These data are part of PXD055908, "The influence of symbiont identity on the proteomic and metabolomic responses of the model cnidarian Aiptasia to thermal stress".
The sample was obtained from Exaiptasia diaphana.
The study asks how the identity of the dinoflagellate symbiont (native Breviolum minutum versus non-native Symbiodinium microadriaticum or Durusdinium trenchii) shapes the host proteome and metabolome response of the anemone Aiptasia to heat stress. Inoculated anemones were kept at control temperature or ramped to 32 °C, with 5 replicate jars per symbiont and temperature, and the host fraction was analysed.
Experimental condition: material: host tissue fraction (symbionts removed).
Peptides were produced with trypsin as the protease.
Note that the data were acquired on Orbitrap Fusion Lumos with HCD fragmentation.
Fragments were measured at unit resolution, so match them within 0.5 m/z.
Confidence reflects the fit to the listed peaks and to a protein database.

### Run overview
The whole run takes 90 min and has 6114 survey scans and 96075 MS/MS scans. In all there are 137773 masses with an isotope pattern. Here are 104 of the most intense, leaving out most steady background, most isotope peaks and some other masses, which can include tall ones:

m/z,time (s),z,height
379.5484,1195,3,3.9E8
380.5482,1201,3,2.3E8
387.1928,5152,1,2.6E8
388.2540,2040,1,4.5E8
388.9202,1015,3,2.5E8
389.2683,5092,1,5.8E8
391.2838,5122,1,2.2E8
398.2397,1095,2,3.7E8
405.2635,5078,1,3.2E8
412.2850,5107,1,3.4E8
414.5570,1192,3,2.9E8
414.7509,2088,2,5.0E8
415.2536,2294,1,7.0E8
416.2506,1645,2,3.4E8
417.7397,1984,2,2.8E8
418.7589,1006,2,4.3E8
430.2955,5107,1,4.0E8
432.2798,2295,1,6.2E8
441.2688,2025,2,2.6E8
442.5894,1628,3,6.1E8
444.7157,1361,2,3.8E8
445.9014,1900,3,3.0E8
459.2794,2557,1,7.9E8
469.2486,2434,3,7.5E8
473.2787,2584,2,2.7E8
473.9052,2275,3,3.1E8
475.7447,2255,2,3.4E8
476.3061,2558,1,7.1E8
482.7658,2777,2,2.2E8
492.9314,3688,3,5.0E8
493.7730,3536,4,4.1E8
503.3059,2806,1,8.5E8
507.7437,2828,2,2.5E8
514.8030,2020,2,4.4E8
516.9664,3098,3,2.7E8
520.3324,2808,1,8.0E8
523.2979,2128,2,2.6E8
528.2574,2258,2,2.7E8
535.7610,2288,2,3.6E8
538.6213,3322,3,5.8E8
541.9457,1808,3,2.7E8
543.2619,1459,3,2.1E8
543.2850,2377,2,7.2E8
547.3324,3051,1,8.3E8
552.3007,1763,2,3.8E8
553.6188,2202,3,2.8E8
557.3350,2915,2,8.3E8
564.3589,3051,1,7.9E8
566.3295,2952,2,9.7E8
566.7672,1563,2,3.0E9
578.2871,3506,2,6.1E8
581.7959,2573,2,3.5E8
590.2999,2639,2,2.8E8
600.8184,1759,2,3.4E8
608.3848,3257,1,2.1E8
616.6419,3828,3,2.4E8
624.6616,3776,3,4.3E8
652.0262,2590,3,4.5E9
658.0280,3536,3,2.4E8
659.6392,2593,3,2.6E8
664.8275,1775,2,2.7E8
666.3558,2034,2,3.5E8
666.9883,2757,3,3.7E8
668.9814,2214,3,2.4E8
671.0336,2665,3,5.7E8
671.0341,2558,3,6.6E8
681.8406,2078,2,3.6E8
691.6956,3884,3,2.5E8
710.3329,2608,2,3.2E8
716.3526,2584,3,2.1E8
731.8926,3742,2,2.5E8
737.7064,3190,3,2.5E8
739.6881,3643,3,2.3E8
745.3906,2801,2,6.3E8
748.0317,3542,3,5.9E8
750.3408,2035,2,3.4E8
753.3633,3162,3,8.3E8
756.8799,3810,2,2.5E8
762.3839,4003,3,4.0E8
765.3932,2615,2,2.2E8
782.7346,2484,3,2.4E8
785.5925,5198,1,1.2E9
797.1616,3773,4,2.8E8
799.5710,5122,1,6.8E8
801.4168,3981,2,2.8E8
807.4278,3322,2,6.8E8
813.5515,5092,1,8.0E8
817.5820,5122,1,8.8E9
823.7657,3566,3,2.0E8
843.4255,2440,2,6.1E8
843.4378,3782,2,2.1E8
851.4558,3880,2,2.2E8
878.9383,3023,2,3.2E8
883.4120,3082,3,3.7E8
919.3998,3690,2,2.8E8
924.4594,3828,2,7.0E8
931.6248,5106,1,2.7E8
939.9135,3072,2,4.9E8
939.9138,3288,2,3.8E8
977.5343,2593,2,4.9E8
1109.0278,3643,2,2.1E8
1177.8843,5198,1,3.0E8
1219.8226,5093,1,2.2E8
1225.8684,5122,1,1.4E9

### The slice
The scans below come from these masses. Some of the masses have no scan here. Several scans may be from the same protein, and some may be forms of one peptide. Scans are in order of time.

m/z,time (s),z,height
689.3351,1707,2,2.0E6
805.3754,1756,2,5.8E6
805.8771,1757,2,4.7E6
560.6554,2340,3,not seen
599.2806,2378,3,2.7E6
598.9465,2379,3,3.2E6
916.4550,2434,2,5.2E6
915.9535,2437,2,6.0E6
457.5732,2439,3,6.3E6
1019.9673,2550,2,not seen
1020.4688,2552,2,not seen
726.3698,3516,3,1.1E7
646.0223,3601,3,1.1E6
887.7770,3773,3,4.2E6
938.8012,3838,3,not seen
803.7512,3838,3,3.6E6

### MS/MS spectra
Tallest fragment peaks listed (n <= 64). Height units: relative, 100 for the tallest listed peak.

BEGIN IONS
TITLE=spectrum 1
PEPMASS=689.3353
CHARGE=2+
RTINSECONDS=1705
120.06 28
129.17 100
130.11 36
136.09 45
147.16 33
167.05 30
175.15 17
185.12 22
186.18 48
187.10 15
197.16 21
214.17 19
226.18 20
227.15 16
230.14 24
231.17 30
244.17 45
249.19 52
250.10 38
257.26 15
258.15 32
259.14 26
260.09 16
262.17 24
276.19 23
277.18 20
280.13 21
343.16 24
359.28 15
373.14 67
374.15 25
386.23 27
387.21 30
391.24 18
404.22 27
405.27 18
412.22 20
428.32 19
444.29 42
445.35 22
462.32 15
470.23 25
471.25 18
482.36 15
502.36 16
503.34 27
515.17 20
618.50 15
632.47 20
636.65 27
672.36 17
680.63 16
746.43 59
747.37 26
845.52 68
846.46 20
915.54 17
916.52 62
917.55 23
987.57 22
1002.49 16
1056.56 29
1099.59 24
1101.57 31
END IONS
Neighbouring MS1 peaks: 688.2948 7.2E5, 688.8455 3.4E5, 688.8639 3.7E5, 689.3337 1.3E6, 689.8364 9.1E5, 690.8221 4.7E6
Matched peaks: 120.06 is immonium F | 129.17 is y1-H2O | 147.16 is y1 | 249.19 is a2 | 258.15 is y2-H2O | 276.19 is y2 | 277.18 is b2 | 373.14 is b3-H2O | 386.23 is y3-H2O | 387.21 is y3-NH3 | 391.24 is b3 | 404.22 is y3 | 444.29 is b4-H2O | 462.32 is b4 | 503.34 is y4 | 515.17 is b5-H2O | 632.47 is y5 | 680.63 is p-H2O(2+) | 746.43 is y6 | 747.37 is y6 M+1 | 845.52 is y7 | 846.46 is y7 M+1 | 916.52 is y8 | 917.55 is y8 M+1 | 987.57 is y9 | 1101.57 is y10
First choice: EFNAAVNEVQEK
Estimated confidence: 99%
Alternative assignments: none
From: MICOS complex subunit MIC19 (A0A913X127)

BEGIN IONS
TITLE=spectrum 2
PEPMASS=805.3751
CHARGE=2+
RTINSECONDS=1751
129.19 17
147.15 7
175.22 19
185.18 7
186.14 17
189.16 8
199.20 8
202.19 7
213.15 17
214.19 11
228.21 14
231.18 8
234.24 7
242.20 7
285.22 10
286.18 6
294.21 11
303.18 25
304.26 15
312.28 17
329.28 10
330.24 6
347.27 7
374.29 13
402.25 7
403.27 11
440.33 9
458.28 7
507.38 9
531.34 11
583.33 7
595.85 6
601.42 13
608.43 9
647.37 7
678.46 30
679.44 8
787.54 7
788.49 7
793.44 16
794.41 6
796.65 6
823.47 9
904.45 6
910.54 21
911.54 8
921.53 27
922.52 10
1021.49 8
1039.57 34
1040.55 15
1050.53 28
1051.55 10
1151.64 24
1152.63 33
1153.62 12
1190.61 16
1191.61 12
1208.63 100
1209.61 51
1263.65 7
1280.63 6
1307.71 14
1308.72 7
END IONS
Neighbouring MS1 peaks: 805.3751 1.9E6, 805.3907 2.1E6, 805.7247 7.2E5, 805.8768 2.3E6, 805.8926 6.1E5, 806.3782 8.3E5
Matched peaks: 175.22 is y1 | 189.16 is b2 | 285.22 is b3-H2O | 303.18 is b3 | 304.26 is y2 | 374.29 is a4 | 402.25 is b4 | 403.27 is y3 | 531.34 is y4 | 595.85 is y10-H2O(2+) | 678.46 is y5 | 679.44 is y5 M+1 | 793.44 is y6 | 794.41 is y6 M+1 | 796.65 is p-H2O(2+) | 921.53 is y7 | 922.52 is y7 M+1 | 1050.53 is y8 | 1051.55 is y8 M+1 | 1151.64 is y9 | 1190.61 is b11-NH3 or y10-H2O | 1208.63 is y10 | 1209.61 is y10 M+1 | 1307.71 is y11 | 1308.72 is y11 M+1
First choice: TSNVGTEQDFQVER
Estimated confidence: 99%
Alternative assignments: none
From: Uncharacterized protein (A0A913X2N6)

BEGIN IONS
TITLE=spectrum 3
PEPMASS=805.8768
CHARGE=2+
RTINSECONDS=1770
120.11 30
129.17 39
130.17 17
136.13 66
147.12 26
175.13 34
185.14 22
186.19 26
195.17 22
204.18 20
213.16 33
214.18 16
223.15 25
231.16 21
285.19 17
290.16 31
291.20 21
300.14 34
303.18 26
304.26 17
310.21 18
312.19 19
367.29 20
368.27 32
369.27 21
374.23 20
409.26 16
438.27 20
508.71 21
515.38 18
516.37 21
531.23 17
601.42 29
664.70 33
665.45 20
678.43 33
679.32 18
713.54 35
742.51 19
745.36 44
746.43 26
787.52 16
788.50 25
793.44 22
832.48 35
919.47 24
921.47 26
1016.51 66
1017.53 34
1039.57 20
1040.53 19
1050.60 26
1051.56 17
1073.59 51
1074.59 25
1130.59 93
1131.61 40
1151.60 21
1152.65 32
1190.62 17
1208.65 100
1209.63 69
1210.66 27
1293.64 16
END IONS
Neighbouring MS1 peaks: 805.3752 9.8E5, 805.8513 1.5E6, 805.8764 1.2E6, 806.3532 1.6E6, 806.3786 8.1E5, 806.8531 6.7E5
Matched peaks: 120.11 is immonium F | 175.13 is y1 | 285.19 is b3-H2O | 303.18 is b3 | 374.23 is a4 | 531.23 is y4 | 678.43 is y5 | 679.32 is y5 M+1 | 793.44 is y6 | 921.47 is y7 | 1050.60 is y8 | 1051.56 is y8 M+1 | 1151.60 is y9 | 1190.62 is b11-NH3 or y10-H2O | 1208.65 is y10 | 1209.63 is y10 M+1
First choice: TSNVGTEQDFQVER via the M+1 peak
Estimated confidence: 99%
Alternative assignments: none
From: Uncharacterized protein (A0A913X2N6)

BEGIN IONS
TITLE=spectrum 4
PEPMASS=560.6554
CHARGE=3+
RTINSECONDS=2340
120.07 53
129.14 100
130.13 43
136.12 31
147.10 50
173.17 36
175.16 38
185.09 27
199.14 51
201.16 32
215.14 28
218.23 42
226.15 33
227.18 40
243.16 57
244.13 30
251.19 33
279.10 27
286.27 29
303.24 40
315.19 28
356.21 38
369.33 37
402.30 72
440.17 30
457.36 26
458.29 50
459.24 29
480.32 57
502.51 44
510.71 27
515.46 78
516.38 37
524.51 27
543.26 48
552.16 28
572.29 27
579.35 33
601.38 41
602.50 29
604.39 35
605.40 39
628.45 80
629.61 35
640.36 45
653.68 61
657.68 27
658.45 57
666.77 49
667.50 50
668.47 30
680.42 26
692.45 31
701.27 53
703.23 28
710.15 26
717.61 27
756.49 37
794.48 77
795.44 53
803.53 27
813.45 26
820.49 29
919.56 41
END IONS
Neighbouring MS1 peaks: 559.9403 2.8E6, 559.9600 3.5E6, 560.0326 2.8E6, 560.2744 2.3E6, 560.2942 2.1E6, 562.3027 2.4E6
Matched peaks: 175.16 is y1 | 215.14 is a2 | 243.16 is b2 | 286.27 is y2-NH3 | 303.24 is y2 | 402.30 is y3 | 480.32 is y13(3+) | 543.26 is y10(2+) | 572.29 is y5 | 640.36 is b12(2+) | 680.42 is b13-H2O(2+) | 756.49 is y7
First choice: KNQQPVTKSPAVVQR
Estimated confidence: 99%
Alternative assignments: none
From: Protein cramped-like (A0A913WYA1)

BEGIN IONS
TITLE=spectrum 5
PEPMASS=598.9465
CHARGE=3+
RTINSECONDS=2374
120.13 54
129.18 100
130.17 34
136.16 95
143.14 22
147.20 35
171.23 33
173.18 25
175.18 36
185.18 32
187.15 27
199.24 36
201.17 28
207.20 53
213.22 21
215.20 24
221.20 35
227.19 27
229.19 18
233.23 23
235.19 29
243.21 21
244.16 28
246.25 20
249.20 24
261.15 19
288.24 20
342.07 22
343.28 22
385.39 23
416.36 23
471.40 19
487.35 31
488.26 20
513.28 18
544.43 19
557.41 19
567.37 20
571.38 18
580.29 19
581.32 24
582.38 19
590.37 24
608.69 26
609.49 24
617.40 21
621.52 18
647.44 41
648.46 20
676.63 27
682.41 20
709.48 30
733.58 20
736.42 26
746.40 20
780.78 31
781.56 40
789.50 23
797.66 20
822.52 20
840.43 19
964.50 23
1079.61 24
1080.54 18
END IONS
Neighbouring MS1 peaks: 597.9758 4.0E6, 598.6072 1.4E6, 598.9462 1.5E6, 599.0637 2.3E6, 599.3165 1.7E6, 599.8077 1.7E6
Matched peaks: 136.16 is immonium Y | 175.18 is y1 | 207.20 is a2 | 229.19 is y2-NH3 | 235.19 is b2 | 246.25 is y2 | 416.36 is y4 or b8(2+) | 487.35 is y5 | 608.69 is y11(2+) | 647.44 is y6 | 648.46 is y6 M+1 | 746.40 is y7 | 780.78 is y15(2+) | 964.50 is y9 | 1079.61 is y10 | 1080.54 is y10 M+1
First choice: AYGSSIHDSMVC[Carbamidomethyl]AGLAR
Estimated confidence: 99%
Alternative assignments: none
From: Uncharacterized protein (A0A913X2N6)

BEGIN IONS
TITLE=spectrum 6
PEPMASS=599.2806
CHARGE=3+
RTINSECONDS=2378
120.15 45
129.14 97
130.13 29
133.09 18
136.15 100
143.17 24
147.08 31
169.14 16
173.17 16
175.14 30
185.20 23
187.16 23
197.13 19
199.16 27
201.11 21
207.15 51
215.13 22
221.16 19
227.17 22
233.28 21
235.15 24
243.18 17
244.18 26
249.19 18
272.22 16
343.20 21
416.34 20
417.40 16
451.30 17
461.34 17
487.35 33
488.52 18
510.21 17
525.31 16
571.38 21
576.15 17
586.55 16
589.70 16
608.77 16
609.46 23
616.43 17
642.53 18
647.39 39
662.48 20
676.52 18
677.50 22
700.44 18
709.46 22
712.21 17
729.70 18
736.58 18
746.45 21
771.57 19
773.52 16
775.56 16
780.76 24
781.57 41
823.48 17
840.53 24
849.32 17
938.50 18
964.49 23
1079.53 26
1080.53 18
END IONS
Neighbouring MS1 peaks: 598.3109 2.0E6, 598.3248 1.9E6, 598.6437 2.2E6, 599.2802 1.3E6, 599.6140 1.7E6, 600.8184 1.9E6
Matched peaks: 136.15 is immonium Y | 175.14 is y1 | 207.15 is a2 | 235.15 is b2 | 244.18 is y5(2+) | 416.34 is y4 | 487.35 is y5 | 525.31 is b10(2+) | 608.77 is y11(2+) | 647.39 is y6 | 746.45 is y7 | 775.56 is b15(2+) | 964.49 is y9 | 1079.53 is y10 | 1080.53 is y10 M+1
First choice: AYGSSIHDSMVC[Carbamidomethyl]AGLAR via the M+1 peak
Estimated confidence: 99%
Alternative assignments: none
From: Uncharacterized protein (A0A913X2N6)

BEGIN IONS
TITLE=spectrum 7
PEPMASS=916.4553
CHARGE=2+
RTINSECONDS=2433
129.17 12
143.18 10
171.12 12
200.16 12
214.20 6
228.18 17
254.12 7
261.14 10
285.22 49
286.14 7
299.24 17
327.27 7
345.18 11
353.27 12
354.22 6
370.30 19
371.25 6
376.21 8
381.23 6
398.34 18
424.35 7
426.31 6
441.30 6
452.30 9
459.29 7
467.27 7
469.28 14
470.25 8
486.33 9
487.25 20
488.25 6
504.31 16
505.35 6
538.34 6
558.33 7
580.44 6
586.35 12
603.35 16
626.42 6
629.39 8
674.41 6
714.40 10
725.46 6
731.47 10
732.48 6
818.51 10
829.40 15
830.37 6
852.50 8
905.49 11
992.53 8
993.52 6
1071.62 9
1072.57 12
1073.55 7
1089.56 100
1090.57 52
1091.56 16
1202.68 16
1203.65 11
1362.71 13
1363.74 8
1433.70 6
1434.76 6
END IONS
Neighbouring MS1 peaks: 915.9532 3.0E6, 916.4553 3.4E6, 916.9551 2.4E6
Matched peaks: 129.17 is y1-H2O | 143.18 is a2 | 171.12 is b2 | 261.14 is y2 | 285.22 is b3 | 370.30 is a4 | 376.21 is y3 | 381.23 is b4-NH3 | 398.34 is b4 | 441.30 is a5 | 452.30 is b5-NH3 | 469.28 is b5 | 486.33 is y4-H2O | 487.25 is y4-NH3 | 488.25 is y4-NH3 M+1 | 504.31 is y4 | 505.35 is y4 M+1 | 586.35 is y5-NH3 | 603.35 is y5 | 629.39 is b6 | 674.41 is y6 | 714.40 is a7 or y7-NH3 | 725.46 is b7-NH3 | 731.47 is y7 | 818.51 is y8 | 905.49 is y9 | 992.53 is y10 | 993.52 is y10 M+1 | 1071.62 is y11-H2O | 1072.57 is y11-NH3 or a11 | 1089.56 is y11 | 1090.57 is y11 M+1 | 1202.68 is y12 | 1203.65 is y12 M+1 | 1362.71 is y13 | 1363.74 is y13 M+1 | 1433.70 is y14 | 1434.76 is y14 M+1
First choice: AVNLAC[Carbamidomethyl]LPSSSGAVQDNK via the M+1 peak
Estimated confidence: 99%
Alternative assignments: none
From: Uncharacterized protein (A0A913X2N6)

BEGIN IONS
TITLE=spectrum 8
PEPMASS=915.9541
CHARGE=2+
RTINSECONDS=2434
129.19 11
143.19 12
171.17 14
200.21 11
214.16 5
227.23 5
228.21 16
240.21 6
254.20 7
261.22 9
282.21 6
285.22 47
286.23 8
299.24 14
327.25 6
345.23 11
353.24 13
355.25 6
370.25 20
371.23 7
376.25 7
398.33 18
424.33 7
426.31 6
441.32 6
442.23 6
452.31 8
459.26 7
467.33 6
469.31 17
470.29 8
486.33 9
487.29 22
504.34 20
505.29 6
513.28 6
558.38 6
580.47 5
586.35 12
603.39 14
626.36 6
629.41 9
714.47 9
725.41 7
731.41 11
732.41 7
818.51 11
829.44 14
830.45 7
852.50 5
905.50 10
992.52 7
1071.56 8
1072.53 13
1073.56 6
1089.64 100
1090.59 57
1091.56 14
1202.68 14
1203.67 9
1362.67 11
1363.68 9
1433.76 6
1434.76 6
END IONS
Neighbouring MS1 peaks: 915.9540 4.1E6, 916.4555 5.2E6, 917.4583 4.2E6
Matched peaks: 129.19 is y1-H2O | 143.19 is a2 | 171.17 is b2 | 261.22 is y2 | 285.22 is b3 | 370.25 is a4 | 376.25 is y3 | 398.33 is b4 | 441.32 is a5 | 452.31 is b5-NH3 | 469.31 is b5 | 486.33 is y4-H2O | 487.29 is y4-NH3 | 504.34 is y4 | 505.29 is y4 M+1 | 586.35 is y5-NH3 | 603.39 is y5 | 629.41 is b6 | 714.47 is a7 | 725.41 is b7-NH3 | 731.41 is y7 | 732.41 is y7 M+1 | 818.51 is y8 | 905.50 is y9 | 992.52 is y10 | 1071.56 is y11-H2O | 1072.53 is y11-NH3 | 1073.56 is y11-NH3 M+1 | 1089.64 is y11 | 1090.59 is y11 M+1 | 1202.68 is y12 | 1203.67 is y12 M+1 | 1362.67 is y13 | 1363.68 is y13 M+1 | 1433.76 is y14 | 1434.76 is y14 M+1
First choice: AVNLAC[Carbamidomethyl]LPSSSGAVQDNK
Estimated confidence: 99%
Alternative assignments: none
From: Uncharacterized protein (A0A913X2N6)

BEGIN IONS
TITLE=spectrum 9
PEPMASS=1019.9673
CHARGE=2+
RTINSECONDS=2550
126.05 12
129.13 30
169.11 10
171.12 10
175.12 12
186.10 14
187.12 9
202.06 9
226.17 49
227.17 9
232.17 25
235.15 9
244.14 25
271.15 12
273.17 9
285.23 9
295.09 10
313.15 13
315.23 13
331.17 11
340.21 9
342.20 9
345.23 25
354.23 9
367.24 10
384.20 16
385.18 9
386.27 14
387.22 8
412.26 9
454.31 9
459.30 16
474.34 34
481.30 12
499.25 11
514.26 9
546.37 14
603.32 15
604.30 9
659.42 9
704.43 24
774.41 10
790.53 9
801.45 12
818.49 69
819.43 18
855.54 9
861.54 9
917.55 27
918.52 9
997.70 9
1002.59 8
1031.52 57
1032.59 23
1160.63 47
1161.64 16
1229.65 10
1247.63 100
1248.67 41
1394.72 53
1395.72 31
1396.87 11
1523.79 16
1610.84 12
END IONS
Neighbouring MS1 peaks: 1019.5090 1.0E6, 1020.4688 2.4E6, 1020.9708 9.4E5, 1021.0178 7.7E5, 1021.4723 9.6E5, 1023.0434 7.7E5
Matched peaks: 175.12 is y1 | 226.17 is b3-H2O | 232.17 is y2 | 244.14 is b3 | 315.23 is b4 | 345.23 is y3 | 412.26 is b5-NH3 | 474.34 is y4 | 499.25 is b6-NH3 | 603.32 is y5 | 704.43 is y6 | 774.41 is b8-H2O | 801.45 is y7-NH3 | 818.49 is y7 | 819.43 is y7 M+1 | 917.55 is y8 | 918.52 is y8 M+1 | 1031.52 is y9 | 1032.59 is y9 M+1 | 1160.63 is y10 | 1161.64 is y10 M+1 | 1229.65 is y11-H2O | 1247.63 is y11 | 1248.67 is y11 M+1 | 1394.72 is y12 | 1395.72 is y12 M+1 | 1523.79 is y13 | 1610.84 is y14
First choice: GSVANSEFSENVNTEELGR
Estimated confidence: 99%
Alternative assignments: none
From: MICOS complex subunit MIC19 (A0A913X127)

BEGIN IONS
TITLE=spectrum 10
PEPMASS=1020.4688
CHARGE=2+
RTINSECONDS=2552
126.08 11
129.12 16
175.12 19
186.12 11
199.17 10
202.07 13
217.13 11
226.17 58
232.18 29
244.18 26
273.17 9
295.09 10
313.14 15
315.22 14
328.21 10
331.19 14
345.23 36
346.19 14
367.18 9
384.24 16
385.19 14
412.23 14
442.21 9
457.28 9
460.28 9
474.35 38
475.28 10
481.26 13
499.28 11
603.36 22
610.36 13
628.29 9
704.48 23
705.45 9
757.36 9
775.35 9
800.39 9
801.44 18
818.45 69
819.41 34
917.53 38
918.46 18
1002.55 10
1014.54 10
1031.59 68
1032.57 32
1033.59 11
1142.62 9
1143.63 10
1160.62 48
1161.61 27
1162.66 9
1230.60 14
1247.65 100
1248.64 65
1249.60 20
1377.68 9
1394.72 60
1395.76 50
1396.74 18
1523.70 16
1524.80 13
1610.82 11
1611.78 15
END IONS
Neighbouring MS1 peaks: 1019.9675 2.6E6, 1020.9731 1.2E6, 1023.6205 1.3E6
Matched peaks: 175.12 is y1 | 226.17 is b3-H2O | 232.18 is y2 | 244.18 is b3 | 315.22 is b4 | 328.21 is y3-NH3 | 345.23 is y3 | 412.23 is b5-NH3 | 457.28 is y4-NH3 | 474.35 is y4 | 475.28 is y4 M+1 | 499.28 is b6-NH3 | 603.36 is y5 | 628.29 is b7-NH3 | 704.48 is y6 | 705.45 is y6 M+1 | 775.35 is b8-NH3 | 800.39 is y7-H2O | 801.44 is y7-NH3 | 818.45 is y7 | 819.41 is y7 M+1 | 917.53 is y8 | 918.46 is y8 M+1 | 1014.54 is y9-NH3 | 1031.59 is y9 | 1032.57 is y9 M+1 | 1142.62 is y10-H2O | 1143.63 is y10-NH3 | 1160.62 is y10 | 1161.61 is y10 M+1 | 1230.60 is y11-NH3 | 1247.65 is y11 | 1248.64 is y11 M+1 | 1377.68 is y12-NH3 | 1394.72 is y12 | 1395.76 is y12 M+1 | 1523.70 is y13 | 1524.80 is y13 M+1 | 1610.82 is y14
First choice: GSVANSEFSENVNTEELGR via the M+1 peak
Estimated confidence: 99%
Alternative assignments: none
From: MICOS complex subunit MIC19 (A0A913X127)

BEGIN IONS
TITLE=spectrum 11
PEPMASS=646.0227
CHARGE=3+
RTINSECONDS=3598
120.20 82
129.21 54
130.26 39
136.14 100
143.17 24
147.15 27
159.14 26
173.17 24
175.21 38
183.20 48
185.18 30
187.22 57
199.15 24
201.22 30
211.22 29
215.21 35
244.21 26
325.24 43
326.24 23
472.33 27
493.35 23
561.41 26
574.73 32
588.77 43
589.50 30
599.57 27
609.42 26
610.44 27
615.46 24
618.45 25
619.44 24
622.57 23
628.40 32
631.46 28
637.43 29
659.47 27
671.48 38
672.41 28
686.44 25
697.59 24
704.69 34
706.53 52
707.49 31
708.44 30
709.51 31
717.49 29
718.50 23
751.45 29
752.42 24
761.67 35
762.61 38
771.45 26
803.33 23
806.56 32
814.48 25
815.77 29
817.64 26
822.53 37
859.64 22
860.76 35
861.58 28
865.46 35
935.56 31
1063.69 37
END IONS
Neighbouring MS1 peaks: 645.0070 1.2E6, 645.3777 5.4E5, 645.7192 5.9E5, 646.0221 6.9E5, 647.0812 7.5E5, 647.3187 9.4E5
Matched peaks: none
First choice: not identified

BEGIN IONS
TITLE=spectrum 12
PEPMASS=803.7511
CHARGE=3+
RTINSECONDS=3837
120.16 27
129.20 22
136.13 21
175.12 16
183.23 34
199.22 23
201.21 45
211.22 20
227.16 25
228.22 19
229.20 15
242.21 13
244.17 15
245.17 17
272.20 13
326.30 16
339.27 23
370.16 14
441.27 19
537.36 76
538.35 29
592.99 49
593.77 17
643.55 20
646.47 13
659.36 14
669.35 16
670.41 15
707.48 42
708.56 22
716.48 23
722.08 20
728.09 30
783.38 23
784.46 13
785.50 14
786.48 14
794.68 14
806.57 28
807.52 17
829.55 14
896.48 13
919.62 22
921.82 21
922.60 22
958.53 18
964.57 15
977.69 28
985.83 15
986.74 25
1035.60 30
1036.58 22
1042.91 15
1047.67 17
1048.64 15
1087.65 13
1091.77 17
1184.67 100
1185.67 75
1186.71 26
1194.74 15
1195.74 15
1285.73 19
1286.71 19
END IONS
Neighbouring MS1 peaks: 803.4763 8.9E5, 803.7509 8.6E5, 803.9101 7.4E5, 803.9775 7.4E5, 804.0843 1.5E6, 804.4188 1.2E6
Matched peaks: 175.12 is y1 | 201.21 is a2 | 326.30 is b3 | 592.99 is y9(2+) | 643.55 is y10(2+) | 716.48 is y5 | 728.09 is y18(3+) | 829.55 is y6 | 958.53 is y7 | 1042.91 is y17(2+) | 1087.65 is y8 | 1184.67 is y9 | 1185.67 is y9 M+1 | 1285.73 is y10 | 1286.71 is y10 M+1
First choice: DLPLQSNENLTPEEINKLWR
Estimated confidence: 99%
Alternative assignments: none
From: MICOS complex subunit MIC19 (A0A913X127)

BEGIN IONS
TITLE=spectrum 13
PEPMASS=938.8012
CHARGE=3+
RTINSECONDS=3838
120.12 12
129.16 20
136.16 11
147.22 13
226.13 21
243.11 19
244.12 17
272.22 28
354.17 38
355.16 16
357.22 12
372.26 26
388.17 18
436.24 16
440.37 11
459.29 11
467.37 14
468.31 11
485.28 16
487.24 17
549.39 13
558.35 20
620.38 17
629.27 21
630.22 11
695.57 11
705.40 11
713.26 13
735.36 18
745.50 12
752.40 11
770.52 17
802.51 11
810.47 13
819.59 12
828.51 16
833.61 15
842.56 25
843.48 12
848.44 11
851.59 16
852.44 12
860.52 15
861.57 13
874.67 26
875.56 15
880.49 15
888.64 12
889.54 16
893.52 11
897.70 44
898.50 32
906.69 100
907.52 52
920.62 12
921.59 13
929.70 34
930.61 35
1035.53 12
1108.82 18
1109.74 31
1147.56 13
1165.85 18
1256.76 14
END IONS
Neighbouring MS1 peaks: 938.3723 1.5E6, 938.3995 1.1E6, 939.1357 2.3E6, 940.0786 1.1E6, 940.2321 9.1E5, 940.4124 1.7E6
Matched peaks: 129.16 is y1-H2O | 147.22 is y1 | 226.13 is b2-H2O | 354.17 is b3-H2O | 372.26 is b3 | 436.24 is y3 | 485.28 is b4 | 549.39 is y4 | 620.38 is y5 | 735.36 is y6 | 770.52 is b13(2+) | 848.44 is y7 | 1147.56 is y10 | 1165.85 is y20(2+)
First choice: ENQLISEIENLKQQNANIDALC[Carbamidomethyl]EK
Estimated confidence: 99%
Alternative assignments: none
From: MICOS complex subunit MIC19 (A0A913X127)

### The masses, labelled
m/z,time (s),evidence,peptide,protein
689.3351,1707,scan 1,EFNAAVNEVQEK,MICOS complex subunit MIC19 (A0A913X127)
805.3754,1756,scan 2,TSNVGTEQDFQVER,Uncharacterized protein (A0A913X2N6)
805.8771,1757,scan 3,TSNVGTEQDFQVER via the M+1 peak,Uncharacterized protein (A0A913X2N6)
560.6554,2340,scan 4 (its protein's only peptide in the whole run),KNQQPVTKSPAVVQR,Protein cramped-like (A0A913WYA1) (rests on one peptide)
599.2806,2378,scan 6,AYGSSIHDSMVC[Carbamidomethyl]AGLAR via the M+1 peak,Uncharacterized protein (A0A913X2N6)
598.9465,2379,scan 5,AYGSSIHDSMVC[Carbamidomethyl]AGLAR,Uncharacterized protein (A0A913X2N6)
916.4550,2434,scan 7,AVNLAC[Carbamidomethyl]LPSSSGAVQDNK via the M+1 peak,Uncharacterized protein (A0A913X2N6)
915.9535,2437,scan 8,AVNLAC[Carbamidomethyl]LPSSSGAVQDNK,Uncharacterized protein (A0A913X2N6)
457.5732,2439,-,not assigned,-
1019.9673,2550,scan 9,GSVANSEFSENVNTEELGR,MICOS complex subunit MIC19 (A0A913X127)
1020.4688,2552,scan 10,GSVANSEFSENVNTEELGR via the M+1 peak,MICOS complex subunit MIC19 (A0A913X127)
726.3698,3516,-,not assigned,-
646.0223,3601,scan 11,not assigned,-
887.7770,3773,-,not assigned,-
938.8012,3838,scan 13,ENQLISEIENLKQQNANIDALC[Carbamidomethyl]EK,MICOS complex subunit MIC19 (A0A913X127)
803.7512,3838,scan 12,DLPLQSNENLTPEEINKLWR,MICOS complex subunit MIC19 (A0A913X127)

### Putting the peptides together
- Scans 1, 9, 10, 12 and 13: 4 peptides of MICOS complex subunit MIC19 (A0A913X127). These scans cover residues 39-58, 87-105 and 114-149 of its 204 residues.
- Scans 2, 3, 5, 6, 7 and 8: 3 peptides of Uncharacterized protein (A0A913X2N6). These scans cover residues 145-158, 189-206 and 242-258 of its 318 residues.